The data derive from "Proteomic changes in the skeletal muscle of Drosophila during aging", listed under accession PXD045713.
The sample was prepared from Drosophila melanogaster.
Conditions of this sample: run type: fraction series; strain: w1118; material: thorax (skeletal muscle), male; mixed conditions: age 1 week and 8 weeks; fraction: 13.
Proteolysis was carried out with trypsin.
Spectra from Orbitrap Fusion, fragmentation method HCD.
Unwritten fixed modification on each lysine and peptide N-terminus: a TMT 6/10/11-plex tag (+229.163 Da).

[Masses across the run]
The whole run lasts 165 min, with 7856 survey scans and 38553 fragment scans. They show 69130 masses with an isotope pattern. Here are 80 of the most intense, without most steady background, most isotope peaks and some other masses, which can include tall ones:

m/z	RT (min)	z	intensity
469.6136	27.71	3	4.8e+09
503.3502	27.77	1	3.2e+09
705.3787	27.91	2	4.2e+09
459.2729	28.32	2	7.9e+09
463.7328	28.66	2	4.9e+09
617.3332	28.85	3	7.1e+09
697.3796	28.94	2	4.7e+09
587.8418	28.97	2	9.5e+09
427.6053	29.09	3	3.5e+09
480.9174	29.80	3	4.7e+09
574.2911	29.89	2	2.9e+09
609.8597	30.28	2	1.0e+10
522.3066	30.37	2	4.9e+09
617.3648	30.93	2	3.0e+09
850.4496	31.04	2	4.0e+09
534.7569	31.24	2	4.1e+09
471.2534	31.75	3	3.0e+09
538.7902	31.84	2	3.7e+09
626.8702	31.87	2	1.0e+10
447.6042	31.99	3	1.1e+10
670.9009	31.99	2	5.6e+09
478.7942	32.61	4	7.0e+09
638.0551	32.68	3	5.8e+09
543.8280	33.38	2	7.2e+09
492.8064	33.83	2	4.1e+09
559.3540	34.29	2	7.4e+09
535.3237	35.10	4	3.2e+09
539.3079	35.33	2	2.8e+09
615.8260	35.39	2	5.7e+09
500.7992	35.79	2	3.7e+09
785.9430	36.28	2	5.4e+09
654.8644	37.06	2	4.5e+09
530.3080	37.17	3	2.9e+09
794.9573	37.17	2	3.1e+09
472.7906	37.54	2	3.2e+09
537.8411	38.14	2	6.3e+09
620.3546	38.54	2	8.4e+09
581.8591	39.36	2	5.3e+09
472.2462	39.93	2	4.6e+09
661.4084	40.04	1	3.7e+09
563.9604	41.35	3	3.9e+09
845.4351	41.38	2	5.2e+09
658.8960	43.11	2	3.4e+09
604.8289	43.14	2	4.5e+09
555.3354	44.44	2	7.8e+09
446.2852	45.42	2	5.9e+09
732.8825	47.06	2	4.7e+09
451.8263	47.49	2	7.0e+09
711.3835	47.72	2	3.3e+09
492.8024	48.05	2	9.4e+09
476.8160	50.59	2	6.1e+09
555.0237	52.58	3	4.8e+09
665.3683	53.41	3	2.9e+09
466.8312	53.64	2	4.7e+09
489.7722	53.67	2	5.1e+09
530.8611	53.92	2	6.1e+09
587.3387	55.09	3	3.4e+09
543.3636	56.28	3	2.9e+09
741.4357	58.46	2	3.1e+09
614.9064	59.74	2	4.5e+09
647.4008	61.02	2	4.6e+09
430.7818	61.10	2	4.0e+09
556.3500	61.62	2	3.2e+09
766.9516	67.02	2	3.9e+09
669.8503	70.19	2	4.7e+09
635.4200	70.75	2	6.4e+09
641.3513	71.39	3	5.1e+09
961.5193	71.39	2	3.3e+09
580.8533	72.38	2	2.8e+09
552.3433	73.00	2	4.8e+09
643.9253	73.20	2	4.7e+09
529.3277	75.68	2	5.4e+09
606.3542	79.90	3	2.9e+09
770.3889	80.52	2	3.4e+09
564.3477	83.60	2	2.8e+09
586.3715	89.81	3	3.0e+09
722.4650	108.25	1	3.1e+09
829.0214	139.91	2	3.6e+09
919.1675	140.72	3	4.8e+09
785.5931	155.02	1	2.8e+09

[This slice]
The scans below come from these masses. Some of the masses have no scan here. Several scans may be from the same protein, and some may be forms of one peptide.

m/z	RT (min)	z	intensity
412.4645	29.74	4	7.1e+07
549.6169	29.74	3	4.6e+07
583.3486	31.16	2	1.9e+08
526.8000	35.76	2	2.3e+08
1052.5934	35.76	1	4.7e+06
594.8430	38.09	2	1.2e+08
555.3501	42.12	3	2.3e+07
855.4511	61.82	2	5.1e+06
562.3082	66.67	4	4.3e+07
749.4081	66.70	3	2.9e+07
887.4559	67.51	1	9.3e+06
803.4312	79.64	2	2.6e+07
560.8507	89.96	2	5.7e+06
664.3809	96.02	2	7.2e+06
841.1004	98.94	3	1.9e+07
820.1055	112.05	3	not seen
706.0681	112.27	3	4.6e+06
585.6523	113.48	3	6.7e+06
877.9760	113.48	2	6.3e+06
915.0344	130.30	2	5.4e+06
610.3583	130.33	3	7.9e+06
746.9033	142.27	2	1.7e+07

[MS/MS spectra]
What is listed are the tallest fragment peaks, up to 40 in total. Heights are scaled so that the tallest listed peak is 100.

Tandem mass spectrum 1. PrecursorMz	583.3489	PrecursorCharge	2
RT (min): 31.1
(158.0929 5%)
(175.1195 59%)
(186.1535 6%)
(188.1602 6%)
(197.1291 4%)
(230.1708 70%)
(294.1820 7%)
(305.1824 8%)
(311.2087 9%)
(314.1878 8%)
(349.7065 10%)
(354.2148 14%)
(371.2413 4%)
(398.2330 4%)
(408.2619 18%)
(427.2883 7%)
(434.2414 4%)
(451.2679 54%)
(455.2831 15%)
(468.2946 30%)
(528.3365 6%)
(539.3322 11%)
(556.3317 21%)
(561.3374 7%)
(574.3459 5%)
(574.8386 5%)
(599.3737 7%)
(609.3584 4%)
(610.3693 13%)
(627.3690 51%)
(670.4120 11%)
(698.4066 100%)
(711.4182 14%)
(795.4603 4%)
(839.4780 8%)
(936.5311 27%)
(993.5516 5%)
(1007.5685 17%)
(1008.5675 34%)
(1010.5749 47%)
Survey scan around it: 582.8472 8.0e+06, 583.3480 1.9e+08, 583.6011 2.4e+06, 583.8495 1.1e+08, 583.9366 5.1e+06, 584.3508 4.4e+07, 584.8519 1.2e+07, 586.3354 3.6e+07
Explained peaks: y1 +R 175.1195 | y3 +PV 371.2413 | y4 +P 468.2946 | y5 +A 539.3322 | y6 +A 610.3693 | y7 +T 711.4182 | y8 +Q 839.4780 | b2 +PQ 455.2831 | b3 +T 556.3317 | b4 +A 627.3690 | b5 +A 698.4066 | b6 +P 795.4603 | y1-NH3 158.0929 | y3-NH3 354.2148 | y4-NH3 451.2679 | b4-H2O 609.3584 | a2 427.2883 | a3 528.3365 | a4 599.3737 | a5 670.4120 | parent-H2O++ 574.3459 | parent-NH3++ 574.8386 | internal-PV 197.1291 | internal-PPV 294.1820 | whole tag 230.1708
Best candidate: PQTAAPPVR (firm, 99%)
From: cAMP-dependent protein kinase type I regulatory subunit (Pka-R1, P16905)

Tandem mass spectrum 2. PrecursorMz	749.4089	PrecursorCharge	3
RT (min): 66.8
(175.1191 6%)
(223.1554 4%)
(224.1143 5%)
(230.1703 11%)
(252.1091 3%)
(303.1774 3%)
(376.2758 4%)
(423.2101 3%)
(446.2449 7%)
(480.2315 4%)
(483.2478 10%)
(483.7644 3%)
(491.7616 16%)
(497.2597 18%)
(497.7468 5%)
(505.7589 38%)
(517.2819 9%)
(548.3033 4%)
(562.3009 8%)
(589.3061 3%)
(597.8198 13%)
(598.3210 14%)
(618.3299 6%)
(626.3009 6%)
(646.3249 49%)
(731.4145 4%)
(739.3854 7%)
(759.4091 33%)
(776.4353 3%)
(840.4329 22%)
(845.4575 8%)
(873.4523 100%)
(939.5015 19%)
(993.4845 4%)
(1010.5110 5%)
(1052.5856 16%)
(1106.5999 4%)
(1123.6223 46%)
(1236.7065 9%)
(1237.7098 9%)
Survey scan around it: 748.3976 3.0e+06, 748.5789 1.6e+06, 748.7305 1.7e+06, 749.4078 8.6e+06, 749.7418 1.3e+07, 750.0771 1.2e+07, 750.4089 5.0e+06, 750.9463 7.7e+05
Explained peaks: y1 +R 175.1191 | y2 +Q 303.1774 | y4 +GH 497.2597 | y5 +E 626.3009 | y6 +L 739.3854 | y7 +T 840.4329 | y8 +V 939.5015 | y9 +L 1052.5856 | y10 +A 1123.6223 | y11 +I 1236.7065 | b2 +SE 446.2449 | b3 +A 517.2819 | b4 +E 646.3249 | b5 +I 759.4091 | b6 +N 873.4523 | b7 +H 1010.5110 | b7++ 505.7589 | b8++ +I 562.3009 | b9++ +A 597.8198 | y3-NH3 423.2101 | y4-NH3 480.2315 | y10-NH3 1106.5999 | b7-NH3 993.4845 | b9-NH3++ 589.3061 | a4 618.3299 | a5 731.4145 | a6 845.4575 | internal-NH-CO 224.1143 | internal-NH 252.1091 | whole tag 230.1703 | b9++ iso1 598.3210 | y11 iso1 1237.7098
Best candidate: SEAEINHIALVTLEGHQR (firm, 99%)
From: Flotillin-1 (Flo1, O61491)

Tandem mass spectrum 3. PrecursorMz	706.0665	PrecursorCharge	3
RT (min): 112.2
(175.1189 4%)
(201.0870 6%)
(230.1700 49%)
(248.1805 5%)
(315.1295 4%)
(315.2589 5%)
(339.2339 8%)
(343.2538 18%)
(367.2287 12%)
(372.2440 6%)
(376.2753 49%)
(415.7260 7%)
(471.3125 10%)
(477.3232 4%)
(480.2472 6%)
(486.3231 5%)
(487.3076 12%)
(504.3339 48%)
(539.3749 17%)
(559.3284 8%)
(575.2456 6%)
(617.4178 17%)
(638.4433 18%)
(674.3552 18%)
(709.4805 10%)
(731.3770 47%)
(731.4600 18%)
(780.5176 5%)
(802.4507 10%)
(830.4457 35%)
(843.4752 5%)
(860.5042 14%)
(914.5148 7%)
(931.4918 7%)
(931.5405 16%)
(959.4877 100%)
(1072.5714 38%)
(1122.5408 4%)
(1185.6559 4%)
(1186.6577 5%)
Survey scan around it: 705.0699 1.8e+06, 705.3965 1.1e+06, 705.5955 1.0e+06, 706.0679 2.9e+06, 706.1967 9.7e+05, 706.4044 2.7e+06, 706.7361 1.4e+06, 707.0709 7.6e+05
Explained peaks: y1 +K 376.2753 | y2 +Q 504.3339 | y3 +L 617.4178 | y4 +N 731.4600 | y5 +E 860.5042 | y6 +A 931.5405 | b1 +L 343.2538 | b3 +TD 559.3284 | b4 +D 674.3552 | b5 +G 731.3770 | b6 +V 830.4457 | b7 +E 959.4877 | b8 +L 1072.5714 | b9 +I 1185.6559 | y2-H2O 486.3231 | y2-NH3 487.3076 | y5-NH3 843.4752 | y6-NH3 914.5148 | a1 315.2589 | a6 802.4507 | a7 931.4918 | internal-AE 201.0870 | internal-AEN 315.1295 | whole tag 230.1700 | b9 iso1 1186.6577
Best candidate: LTDDGVELIAENLQK (firm, 99%)
From: RH06780p (CG32085, Q8SXG5)

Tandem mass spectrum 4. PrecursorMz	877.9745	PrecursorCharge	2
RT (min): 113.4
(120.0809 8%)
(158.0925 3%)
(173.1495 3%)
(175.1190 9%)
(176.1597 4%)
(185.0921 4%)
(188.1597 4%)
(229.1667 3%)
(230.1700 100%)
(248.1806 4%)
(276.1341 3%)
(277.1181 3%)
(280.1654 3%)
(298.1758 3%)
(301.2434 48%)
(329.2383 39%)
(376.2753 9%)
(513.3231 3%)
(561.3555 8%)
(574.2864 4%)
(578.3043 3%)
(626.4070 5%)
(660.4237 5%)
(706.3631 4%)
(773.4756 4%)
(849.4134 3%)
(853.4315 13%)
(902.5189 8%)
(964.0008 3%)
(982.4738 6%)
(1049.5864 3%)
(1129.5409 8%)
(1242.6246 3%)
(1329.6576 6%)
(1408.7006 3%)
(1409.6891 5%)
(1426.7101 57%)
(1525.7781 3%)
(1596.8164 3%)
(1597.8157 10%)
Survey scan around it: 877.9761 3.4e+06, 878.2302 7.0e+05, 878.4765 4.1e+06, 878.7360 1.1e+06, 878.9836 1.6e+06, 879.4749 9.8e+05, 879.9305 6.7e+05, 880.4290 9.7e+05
Explained peaks: y1 +R 175.1190 | y4 +QQF 578.3043 | y5 +Q 706.3631 | y6 +F 853.4315 | y7 +E 982.4738 | y8 +F 1129.5409 | y9 +L 1242.6246 | y10 +S 1329.6576 | y11 +P 1426.7101 | b1 +V 329.2383 | b3 +PS 513.3231 | b4 +L 626.4070 | b5 +F 773.4756 | b6 +E 902.5189 | b7 +F 1049.5864 | y1-NH3 158.0925 | y11-H2O 1408.7006 | y11-NH3 1409.6891 | a1 301.2434 | internal-PS 185.0921 | internal-FQ 276.1341 | internal-FE 277.1181 | internal-PSL-H2O 280.1654 | internal-PSL 298.1758 | internal-PSLFE 574.2864 | imm F 120.0809 | whole tag 230.1700
Best candidate: VPSLFEFQQQFR (firm, 99%)
From: MIP26177p1 (CG11891-RD, M9Z4Q3)

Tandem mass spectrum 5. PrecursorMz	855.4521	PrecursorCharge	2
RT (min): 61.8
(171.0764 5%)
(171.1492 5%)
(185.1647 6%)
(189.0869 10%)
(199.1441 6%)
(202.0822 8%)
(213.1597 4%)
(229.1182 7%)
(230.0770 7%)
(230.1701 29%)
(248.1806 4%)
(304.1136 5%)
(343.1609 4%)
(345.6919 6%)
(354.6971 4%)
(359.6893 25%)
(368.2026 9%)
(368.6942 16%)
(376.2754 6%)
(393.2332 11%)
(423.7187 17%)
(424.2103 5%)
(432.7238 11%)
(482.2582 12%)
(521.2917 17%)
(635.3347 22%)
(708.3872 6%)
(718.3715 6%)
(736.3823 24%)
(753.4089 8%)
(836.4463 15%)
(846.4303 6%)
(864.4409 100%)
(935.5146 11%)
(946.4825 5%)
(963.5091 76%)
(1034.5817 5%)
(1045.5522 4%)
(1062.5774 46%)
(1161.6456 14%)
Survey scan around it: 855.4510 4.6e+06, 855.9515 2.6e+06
Explained peaks: b1 +Y 393.2332 | b2 +Q 521.2917 | b3 +N 635.3347 | b4 +T 736.3823 | b5 +Q 864.4409 | b6 +V 963.5091 | b7 +V 1062.5774 | b8 +V 1161.6456 | y2-H2O 189.0869 | y3-NH3 304.1136 | b4-H2O 718.3715 | b6-NH3 946.4825 | b7-NH3 1045.5522 | a4 708.3872 | a5 836.4463 | a6 935.5146 | a7 1034.5817 | internal-VV-CO 171.1492 | internal-VL-CO 185.1647 | internal-VV 199.1441 | internal-NS 202.0822 | internal-VL 213.1597 | internal-LD 229.1182 | internal-DN 230.0770 | internal-LDN 343.1609 | whole tag 230.1701
Best candidate: YQNTQVVVLDNST (firm, 98%)
From: RH02303p (Dmel\CG9837, Q9VHK9)

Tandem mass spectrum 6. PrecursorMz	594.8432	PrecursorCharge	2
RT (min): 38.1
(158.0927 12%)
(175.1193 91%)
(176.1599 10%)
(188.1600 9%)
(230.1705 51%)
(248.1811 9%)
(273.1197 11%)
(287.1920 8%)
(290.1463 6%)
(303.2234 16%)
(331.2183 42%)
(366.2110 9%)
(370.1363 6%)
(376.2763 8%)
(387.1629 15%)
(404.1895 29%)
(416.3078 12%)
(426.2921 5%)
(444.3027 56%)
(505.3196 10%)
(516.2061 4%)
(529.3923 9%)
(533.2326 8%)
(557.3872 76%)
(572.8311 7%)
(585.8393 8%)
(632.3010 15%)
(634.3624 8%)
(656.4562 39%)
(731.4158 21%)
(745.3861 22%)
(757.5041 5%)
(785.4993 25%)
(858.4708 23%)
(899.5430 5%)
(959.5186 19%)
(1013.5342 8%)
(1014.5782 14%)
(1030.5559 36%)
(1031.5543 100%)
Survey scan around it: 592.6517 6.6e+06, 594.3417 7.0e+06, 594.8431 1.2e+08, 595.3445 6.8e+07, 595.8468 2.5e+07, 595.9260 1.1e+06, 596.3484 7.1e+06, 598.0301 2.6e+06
Explained peaks: y1 +R 175.1193 | y2 +D 290.1463 | y3 +N 404.1895 | y4 +E 533.2326 | y5 +V 632.3010 | y6 +I 745.3861 | y7 +I 858.4708 | b1 +T 331.2183 | b2 +I 444.3027 | b3 +I 557.3872 | b4 +V 656.4562 | b5 +E 785.4993 | b6 +N 899.5430 | b7 +D 1014.5782 | y1-NH3 158.0927 | y2-NH3 273.1197 | y3-NH3 387.1629 | y4-NH3 516.2061 | b2-H2O 426.2921 | a1 303.2234 | a2 416.3078 | a3 529.3923 | a5 757.5041 | parent-H2O++ 585.8393 | whole tag 230.1705
Best candidate: TIIVENDR (firm, 99%)
From: RH02303p (Dmel\CG9837, Q9VHK9)

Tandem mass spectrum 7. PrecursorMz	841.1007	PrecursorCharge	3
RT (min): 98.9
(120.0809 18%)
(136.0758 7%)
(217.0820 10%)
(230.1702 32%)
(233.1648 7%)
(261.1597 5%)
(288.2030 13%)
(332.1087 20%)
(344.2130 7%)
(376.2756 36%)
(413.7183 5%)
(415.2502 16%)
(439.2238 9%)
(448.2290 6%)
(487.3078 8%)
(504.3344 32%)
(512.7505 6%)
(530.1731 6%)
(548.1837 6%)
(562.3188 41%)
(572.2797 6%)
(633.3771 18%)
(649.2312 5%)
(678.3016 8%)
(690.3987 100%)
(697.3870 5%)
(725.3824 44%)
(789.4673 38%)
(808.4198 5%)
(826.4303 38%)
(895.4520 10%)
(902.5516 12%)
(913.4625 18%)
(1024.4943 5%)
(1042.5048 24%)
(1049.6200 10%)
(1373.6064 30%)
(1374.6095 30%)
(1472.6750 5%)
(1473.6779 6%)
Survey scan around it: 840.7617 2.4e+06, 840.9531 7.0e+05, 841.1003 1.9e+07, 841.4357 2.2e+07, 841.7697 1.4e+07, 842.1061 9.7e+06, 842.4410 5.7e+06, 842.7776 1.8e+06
Explained peaks: y1 +K 376.2756 | y2 +Q 504.3344 | y3 +E 633.3771 | y4 +G 690.3987 | y5 +V 789.4673 | y6 +L 902.5516 | y7 +F 1049.6200 | b1 +N 344.2130 | b2 +A 415.2502 | b3 +F 562.3188 | b4 +Y 725.3824 | b5 +T 826.4303 | b6 +S 913.4625 | b7 +E 1042.5048 | b10 +TDD 1373.6064 | b11 +V 1472.6750 | y2-NH3 487.3078 | b5-H2O 808.4198 | b6-H2O 895.4520 | b7-H2O 1024.4943 | a4 697.3870 | internal-SE 217.0820 | internal-FL-CO 233.1648 | internal-FL 261.1597 | internal-TDD 332.1087 | imm F 120.0809 | imm Y 136.0758 | whole tag 230.1702 | b10 iso1 1374.6095 | b11 iso1 1473.6779
Best candidate: NAFYTSETDDVFLVGEQK (firm, 99%)
From: LD21810p (Dmel\CG10383, Q9VJ64)

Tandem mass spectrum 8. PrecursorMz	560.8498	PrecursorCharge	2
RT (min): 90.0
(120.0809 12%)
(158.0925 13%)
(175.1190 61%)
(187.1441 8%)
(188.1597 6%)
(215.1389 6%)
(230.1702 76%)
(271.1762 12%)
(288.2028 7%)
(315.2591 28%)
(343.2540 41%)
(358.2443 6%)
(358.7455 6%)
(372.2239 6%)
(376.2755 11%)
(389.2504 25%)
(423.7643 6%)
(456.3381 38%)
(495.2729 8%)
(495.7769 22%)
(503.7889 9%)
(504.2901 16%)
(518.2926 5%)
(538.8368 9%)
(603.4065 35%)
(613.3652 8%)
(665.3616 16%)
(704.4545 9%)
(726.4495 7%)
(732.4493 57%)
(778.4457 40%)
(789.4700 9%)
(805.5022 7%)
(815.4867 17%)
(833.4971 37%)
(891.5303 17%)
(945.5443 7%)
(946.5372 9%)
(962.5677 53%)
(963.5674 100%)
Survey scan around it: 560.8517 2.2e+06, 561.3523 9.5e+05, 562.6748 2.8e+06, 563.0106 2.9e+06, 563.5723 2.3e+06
Explained peaks: y1 +R 175.1190 | y2 +L 288.2028 | y3 +T 389.2504 | y4 +E 518.2926 | y5 +F 665.3616 | y6 +I 778.4457 | b1 +I 343.2540 | b2 +I 456.3381 | b3 +F 603.4065 | b4 +E 732.4493 | b5 +T 833.4971 | y1-NH3 158.0925 | y2-NH3 271.1762 | y3-NH3 372.2239 | b5-H2O 815.4867 | a1 315.2591 | a4 704.4545 | a5 805.5022 | internal-TL-CO 187.1441 | internal-TL 215.1389 | imm F 120.0809 | whole tag 230.1702
Best candidate: IIFETLR (firm, 99%)
From: DNA replication complex GINS protein PSF3 (CG2222, B4F5Q5)

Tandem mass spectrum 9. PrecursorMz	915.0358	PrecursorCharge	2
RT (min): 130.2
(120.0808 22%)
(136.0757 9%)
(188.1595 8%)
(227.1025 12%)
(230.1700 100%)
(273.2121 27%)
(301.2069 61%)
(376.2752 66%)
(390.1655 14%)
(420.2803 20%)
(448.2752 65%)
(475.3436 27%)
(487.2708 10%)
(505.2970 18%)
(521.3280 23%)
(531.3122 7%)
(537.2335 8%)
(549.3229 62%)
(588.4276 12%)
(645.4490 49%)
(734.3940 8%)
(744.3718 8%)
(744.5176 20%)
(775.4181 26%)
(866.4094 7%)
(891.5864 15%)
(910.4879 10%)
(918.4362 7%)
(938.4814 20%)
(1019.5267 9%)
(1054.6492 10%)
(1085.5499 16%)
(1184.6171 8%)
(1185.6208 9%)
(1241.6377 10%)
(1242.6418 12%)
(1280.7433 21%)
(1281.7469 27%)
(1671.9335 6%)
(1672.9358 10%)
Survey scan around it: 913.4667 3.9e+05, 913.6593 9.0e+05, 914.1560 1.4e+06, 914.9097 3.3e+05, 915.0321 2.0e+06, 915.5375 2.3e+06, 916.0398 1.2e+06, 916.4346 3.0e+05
Explained peaks: y1 +K 376.2752 | y2 +V 475.3436 | y3 +L 588.4276 | y4 +G 645.4490 | y5 +V 744.5176 | y6 +F 891.5864 | y7 +Y 1054.6492 | y9 +PE 1280.7433 | b1 +A 301.2069 | b2 +F 448.2752 | b3 +T 549.3229 | b5 +PE 775.4181 | b6 +Y 938.4814 | b7 +F 1085.5499 | b8 +V 1184.6171 | b9 +G 1241.6377 | b3-H2O 531.3122 | a1 273.2121 | a2 420.2803 | a3 521.3280 | a6 910.4879 | internal-PE 227.1025 | internal-PEY 390.1655 | internal-PEYF 537.2335 | imm F 120.0808 | imm Y 136.0757 | whole tag 230.1700 | b8 iso1 1185.6208 | b9 iso1 1242.6418 | y9 iso1 1281.7469
Best candidate: AFTPEYFVGLVK (firm, 99%)
From: MIP06114p (CG8834-RA, C1C3H7)

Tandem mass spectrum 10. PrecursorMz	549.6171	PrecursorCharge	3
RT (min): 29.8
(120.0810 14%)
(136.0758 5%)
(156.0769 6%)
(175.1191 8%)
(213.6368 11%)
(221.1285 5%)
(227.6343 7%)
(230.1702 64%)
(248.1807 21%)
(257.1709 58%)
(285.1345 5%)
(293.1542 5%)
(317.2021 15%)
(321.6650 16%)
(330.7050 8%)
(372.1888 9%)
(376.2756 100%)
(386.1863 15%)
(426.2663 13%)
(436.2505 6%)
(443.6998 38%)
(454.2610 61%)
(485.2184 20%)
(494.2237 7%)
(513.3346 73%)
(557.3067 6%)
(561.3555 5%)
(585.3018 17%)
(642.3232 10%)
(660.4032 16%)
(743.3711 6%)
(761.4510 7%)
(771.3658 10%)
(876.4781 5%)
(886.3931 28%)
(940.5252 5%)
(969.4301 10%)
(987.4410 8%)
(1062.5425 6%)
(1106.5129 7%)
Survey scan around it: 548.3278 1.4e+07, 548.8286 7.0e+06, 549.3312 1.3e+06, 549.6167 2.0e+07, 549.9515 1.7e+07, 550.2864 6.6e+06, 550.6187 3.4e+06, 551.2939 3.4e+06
Explained peaks: y1 +K 376.2756 | y2 +H 513.3346 | y2++ 257.1709 | y3 +F 660.4032 | y3++ 330.7050 | y4 +T 761.4510 | y5 +D 876.4781 | y7 +GE 1062.5425 | b1 +S 317.2021 | b2 +H 454.2610 | b2++ 227.6343 | b3 +M 585.3018 | b3++ 293.1542 | b4 +G 642.3232 | b4++ 321.6650 | b5 +E 771.3658 | b5++ 386.1863 | b6 +D 886.3931 | b6++ 443.6998 | b7 +T 987.4410 | b7++ 494.2237 | b2-H2O 436.2505 | b7-H2O 969.4301 | b7-H2O++ 485.2184 | a2 426.2663 | a3 557.3067 | a5 743.3711 | internal-FH 285.1345 | imm F 120.0810 | whole tag 230.1702
Best candidate: SHMGEDTFHK (firm, 99%)
From: CAAX prenyl protease (ste24a, Q7K172)

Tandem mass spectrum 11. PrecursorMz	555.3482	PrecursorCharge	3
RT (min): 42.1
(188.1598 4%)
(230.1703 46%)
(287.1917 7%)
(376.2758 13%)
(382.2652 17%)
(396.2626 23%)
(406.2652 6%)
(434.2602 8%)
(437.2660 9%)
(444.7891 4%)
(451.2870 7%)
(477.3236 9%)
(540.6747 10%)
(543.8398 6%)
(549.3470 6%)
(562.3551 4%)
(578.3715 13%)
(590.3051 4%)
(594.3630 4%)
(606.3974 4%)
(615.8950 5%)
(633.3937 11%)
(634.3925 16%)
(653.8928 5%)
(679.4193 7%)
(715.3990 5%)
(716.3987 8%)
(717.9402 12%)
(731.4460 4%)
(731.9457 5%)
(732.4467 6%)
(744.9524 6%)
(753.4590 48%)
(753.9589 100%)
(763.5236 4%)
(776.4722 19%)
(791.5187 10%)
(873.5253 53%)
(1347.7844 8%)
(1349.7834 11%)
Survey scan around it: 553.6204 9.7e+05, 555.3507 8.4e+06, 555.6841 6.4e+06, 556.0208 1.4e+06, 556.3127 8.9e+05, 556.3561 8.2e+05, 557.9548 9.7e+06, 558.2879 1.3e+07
Explained peaks: y1 +K 376.2758 | y2 +T 477.3236 | y3 +T 578.3715 | y4 +T 679.4193 | y5 +P 776.4722 | y6 +P 873.5253 | y6++ 437.2660 | y7++ +K 615.8950 | b1 +G 287.1917 | b2 +F 434.2602 | b3 +K 791.5187 | b3++ 396.2626 | b4++ +P 444.7891 | b6++ +PT 543.8398 | b7++ +T 594.3630 | a2 406.2652 | a3 763.5236 | parent-H2O+++ 549.3470 | whole tag 230.1703
Best candidate: GFKPPTTTK (firm, 99%)
From: Proteasome subunit beta (Prosbeta2, O17312)

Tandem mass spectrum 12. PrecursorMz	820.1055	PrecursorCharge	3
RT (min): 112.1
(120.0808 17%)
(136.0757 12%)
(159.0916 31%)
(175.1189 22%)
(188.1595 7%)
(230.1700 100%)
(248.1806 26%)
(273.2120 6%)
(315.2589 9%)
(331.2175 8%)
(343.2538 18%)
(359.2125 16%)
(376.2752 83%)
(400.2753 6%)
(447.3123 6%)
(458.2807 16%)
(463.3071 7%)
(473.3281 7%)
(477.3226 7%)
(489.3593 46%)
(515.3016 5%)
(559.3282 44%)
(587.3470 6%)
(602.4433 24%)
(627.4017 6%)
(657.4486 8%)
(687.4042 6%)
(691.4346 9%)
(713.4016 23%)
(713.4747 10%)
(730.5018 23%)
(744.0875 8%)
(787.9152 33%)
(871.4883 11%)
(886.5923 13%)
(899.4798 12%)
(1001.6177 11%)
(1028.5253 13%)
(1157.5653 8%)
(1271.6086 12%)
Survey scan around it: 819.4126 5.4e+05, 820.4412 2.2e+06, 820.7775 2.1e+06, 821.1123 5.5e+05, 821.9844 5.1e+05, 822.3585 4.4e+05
Explained peaks: y1 +K 376.2752 | y2 +I 489.3593 | y3 +L 602.4433 | y4 +Q 730.5018 | y6 +GV 886.5923 | y7 +D 1001.6177 | b1 +E 359.2125 | b2 +V 458.2807 | b3 +T 559.3282 | b5 +PG 713.4016 | b6 +W 899.4798 | b7 +E 1028.5253 | b8 +E 1157.5653 | b9 +N 1271.6086 | y4-NH3 713.4747 | a1 331.2175 | a6 871.4883 | imm W 159.0916 | whole tag 230.1700
Best candidate: EVTPGWEENWDGVQLIK (firm, 99%)
From: a variant or close relative of Glutathione S-transferase D1 (GstD1, P20432)

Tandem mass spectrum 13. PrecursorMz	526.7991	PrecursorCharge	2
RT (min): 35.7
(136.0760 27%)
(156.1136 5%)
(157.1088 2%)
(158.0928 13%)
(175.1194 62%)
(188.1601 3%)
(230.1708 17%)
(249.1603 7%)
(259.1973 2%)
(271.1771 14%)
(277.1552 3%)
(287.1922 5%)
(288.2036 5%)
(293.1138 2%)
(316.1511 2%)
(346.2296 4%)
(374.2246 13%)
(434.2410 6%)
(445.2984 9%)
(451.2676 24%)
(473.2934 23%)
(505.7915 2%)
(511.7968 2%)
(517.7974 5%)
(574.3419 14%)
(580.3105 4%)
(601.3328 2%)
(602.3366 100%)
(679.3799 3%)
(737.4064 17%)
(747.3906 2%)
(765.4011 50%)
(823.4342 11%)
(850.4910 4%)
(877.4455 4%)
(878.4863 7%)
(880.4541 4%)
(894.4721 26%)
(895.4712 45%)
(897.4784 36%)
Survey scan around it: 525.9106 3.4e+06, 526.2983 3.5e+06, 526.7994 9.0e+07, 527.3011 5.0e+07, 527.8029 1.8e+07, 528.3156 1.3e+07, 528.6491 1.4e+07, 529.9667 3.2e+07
Explained peaks: y1 +R 175.1194 | y2 +L 288.2036 | y3 +Y 451.2676 | y4 +E 580.3105 | y5 +V 679.3799 | b1 +G 287.1922 | b2 +S 374.2246 | b3 +V 473.2934 | b4 +E 602.3366 | b5 +Y 765.4011 | b6 +L 878.4863 | y1-H2O 157.1088 | y1-NH3 158.0928 | y2-NH3 271.1771 | y3-NH3 434.2410 | b5-H2O 747.3906 | a1 259.1973 | a2 346.2296 | a3 445.2984 | a4 574.3419 | a5 737.4064 | a6 850.4910 | parent-H2O++ 517.7974 | internal-YL-CO 249.1603 | internal-YL 277.1552 | internal-EY 293.1138 | internal-SVE 316.1511 | imm Y 136.0760 | whole tag 230.1708
Best candidate: GSVEYLR (firm, 99%)
From: Proteasome subunit beta (Prosbeta2, O17312)

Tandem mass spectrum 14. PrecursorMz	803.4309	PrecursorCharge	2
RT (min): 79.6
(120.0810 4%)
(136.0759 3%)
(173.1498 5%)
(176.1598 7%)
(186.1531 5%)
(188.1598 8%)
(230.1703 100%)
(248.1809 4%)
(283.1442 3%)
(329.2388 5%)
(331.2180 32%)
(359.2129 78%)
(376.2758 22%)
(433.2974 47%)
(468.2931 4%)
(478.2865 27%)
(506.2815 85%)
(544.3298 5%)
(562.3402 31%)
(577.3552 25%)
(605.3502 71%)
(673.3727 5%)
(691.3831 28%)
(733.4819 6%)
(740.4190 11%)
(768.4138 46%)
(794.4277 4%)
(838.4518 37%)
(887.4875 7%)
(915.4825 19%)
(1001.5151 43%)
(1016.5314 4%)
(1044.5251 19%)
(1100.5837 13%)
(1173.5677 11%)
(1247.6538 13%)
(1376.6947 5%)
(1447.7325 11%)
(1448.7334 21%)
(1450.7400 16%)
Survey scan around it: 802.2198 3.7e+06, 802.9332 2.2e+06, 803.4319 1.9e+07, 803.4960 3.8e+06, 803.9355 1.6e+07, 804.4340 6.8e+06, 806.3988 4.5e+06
Explained peaks: y1 +K 376.2758 | y2 +G 433.2974 | y3 +E 562.3402 | y4 +E 691.3831 | y5 +F 838.4518 | y6 +Y 1001.5151 | y7 +V 1100.5837 | y8 +F 1247.6538 | b1 +E 359.2129 | b2 +F 506.2815 | b3 +V 605.3502 | b4 +Y 768.4138 | b5 +F 915.4825 | b6 +E 1044.5251 | b7 +E 1173.5677 | y3-H2O 544.3298 | y4-H2O 673.3727 | a1 331.2180 | a2 478.2865 | a3 577.3552 | a4 740.4190 | a5 887.4875 | a6 1016.5314 | parent-H2O++ 794.4277 | imm F 120.0810 | imm Y 136.0759 | whole tag 230.1703
Best candidate: EFVYFEEGK (firm, 99%)
From: FI19443p1 (lqf, Q9VS85)

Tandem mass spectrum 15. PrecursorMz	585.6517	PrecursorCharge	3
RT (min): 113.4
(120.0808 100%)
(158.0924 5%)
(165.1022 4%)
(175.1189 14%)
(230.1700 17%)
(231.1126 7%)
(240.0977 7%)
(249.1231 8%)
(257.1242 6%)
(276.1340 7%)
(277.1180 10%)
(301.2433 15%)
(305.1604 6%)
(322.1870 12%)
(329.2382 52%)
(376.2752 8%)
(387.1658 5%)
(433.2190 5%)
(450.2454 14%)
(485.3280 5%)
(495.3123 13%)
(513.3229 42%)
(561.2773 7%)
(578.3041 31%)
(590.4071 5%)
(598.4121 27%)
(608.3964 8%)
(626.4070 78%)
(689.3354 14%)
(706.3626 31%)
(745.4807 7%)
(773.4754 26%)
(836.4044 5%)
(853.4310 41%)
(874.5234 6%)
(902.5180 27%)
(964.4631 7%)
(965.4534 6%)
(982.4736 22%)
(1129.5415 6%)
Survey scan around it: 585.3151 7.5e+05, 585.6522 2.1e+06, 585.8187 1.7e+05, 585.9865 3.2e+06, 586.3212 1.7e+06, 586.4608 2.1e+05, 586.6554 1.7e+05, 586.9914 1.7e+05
Same neutral mass as scan 4, at another charge and at about the same time. Shared peaks include scan 4's b5, b6, y1, y4, y5, y6, y7 and y8.
Explained peaks: y1 +R 175.1189 | y2 +F 322.1870 | y3 +Q 450.2454 | y4 +Q 578.3041 | y5 +Q 706.3626 | y6 +F 853.4310 | y7 +E 982.4736 | y8 +F 1129.5415 | b1 +V 329.2382 | b3 +PS 513.3229 | b4 +L 626.4070 | b5 +F 773.4754 | b6 +E 902.5180 | y1-NH3 158.0924 | y2-NH3 305.1604 | y3-NH3 433.2190 | y4-NH3 561.2773 | y5-NH3 689.3354 | y6-NH3 836.4044 | y7-H2O 964.4631 | y7-NH3 965.4534 | b3-H2O 495.3123 | b4-H2O 608.3964 | a1 301.2433 | a3 485.3280 | a4 598.4121 | a5 745.4807 | a6 874.5234 | internal-FE-CO 249.1231 | internal-QQ 257.1242 | internal-FQ 276.1340 | internal-FE 277.1180 | imm F 120.0808 | whole tag 230.1700
Best candidate: VPSLFEFQQQFR (firm, 99%)
From: MIP26177p1 (CG11891-RD, M9Z4Q3)

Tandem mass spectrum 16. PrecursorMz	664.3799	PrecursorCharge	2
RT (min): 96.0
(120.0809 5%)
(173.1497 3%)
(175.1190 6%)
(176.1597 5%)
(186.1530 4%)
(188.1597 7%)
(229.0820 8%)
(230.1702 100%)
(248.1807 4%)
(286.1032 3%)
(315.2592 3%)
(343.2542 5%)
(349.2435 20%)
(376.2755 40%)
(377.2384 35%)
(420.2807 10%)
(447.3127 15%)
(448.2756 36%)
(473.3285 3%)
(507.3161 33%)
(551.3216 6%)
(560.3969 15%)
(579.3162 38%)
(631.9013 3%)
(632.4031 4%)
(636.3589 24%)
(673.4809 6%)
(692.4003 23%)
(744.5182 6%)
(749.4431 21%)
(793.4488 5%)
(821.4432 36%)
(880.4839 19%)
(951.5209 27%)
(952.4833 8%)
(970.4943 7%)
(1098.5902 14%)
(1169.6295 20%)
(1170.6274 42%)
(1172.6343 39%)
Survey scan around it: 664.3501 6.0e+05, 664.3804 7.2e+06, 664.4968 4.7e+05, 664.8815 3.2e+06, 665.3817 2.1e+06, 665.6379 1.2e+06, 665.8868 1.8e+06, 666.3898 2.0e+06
Explained peaks: y1 +K 376.2755 | y2 +M 507.3161 | y3 +E 636.3589 | y4 +L 749.4431 | y5 +M 880.4839 | y6 +A 951.5209 | b1 +F 377.2384 | b2 +A 448.2756 | b3 +M 579.3162 | b4 +L 692.4003 | b5 +E 821.4432 | b6 +M 952.4833 | a1 349.2435 | a2 420.2807 | a3 551.3216 | a5 793.4488 | imm F 120.0809 | whole tag 230.1702
Best candidate: FAMLEMK (firm, 99%)
From: Probable cytochrome P450 4d14 (Cyp4d14, O46051) (or a close relative)

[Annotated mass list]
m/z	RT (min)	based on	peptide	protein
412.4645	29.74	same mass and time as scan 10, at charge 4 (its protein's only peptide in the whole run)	SHMGEDTFHK	ste24a (rests on one peptide)
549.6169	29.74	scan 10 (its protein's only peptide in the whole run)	SHMGEDTFHK	ste24a (rests on one peptide)
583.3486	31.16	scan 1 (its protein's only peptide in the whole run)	PQTAAPPVR	Pka-R1 (rests on one peptide)
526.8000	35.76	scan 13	GSVEYLR	Prosbeta2
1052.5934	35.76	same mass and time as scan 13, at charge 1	GSVEYLR	Prosbeta2
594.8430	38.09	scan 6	TIIVENDR	RH02303p (Q9VHK9)
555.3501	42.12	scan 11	GFKPPTTTK	Prosbeta2
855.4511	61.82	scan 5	YQNTQVVVLDNST	RH02303p (Q9VHK9)
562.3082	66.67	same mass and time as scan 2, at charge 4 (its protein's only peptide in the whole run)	SEAEINHIALVTLEGHQR	Flo1 (rests on one peptide)
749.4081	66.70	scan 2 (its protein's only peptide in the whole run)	SEAEINHIALVTLEGHQR	Flo1 (rests on one peptide)
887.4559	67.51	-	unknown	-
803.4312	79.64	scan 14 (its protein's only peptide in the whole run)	EFVYFEEGK	lqf (rests on one peptide)
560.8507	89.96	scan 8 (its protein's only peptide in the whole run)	IIFETLR	DNA replication complex GINS protein PSF3 (B4F5Q5) (rests on one peptide)
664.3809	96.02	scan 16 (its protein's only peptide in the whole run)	FAMLEMK	Cyp4d14 (or a close relative) (rests on one peptide)
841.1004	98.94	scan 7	NAFYTSETDDVFLVGEQK	LD21810p (Q9VJ64)
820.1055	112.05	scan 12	EVTPGWEENWDGVQLIK	a variant or close relative of GstD1
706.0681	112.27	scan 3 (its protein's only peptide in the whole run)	LTDDGVELIAENLQK	RH06780p (Q8SXG5) (rests on one peptide)
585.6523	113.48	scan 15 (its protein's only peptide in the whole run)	VPSLFEFQQQFR	MIP26177p1 (M9Z4Q3) (rests on one peptide)
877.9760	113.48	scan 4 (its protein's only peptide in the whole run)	VPSLFEFQQQFR	MIP26177p1 (M9Z4Q3) (rests on one peptide)
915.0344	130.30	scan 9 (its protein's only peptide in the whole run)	AFTPEYFVGLVK	MIP06114p (C1C3H7) (rests on one peptide)
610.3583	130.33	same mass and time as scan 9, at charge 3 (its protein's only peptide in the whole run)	AFTPEYFVGLVK	MIP06114p (C1C3H7) (rests on one peptide)
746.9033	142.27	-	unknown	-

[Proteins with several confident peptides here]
- Scans 5 and 6: 2 peptides of RH02303p (Dmel\CG9837, Q9VHK9). These scans cover residues 44-51 and 195-207 of its 207 residues.
- Scans 11 and 13: 2 peptides of Proteasome subunit beta (Prosbeta2, O17312). These scans cover residues 29-37 and 220-226 of its 272 residues.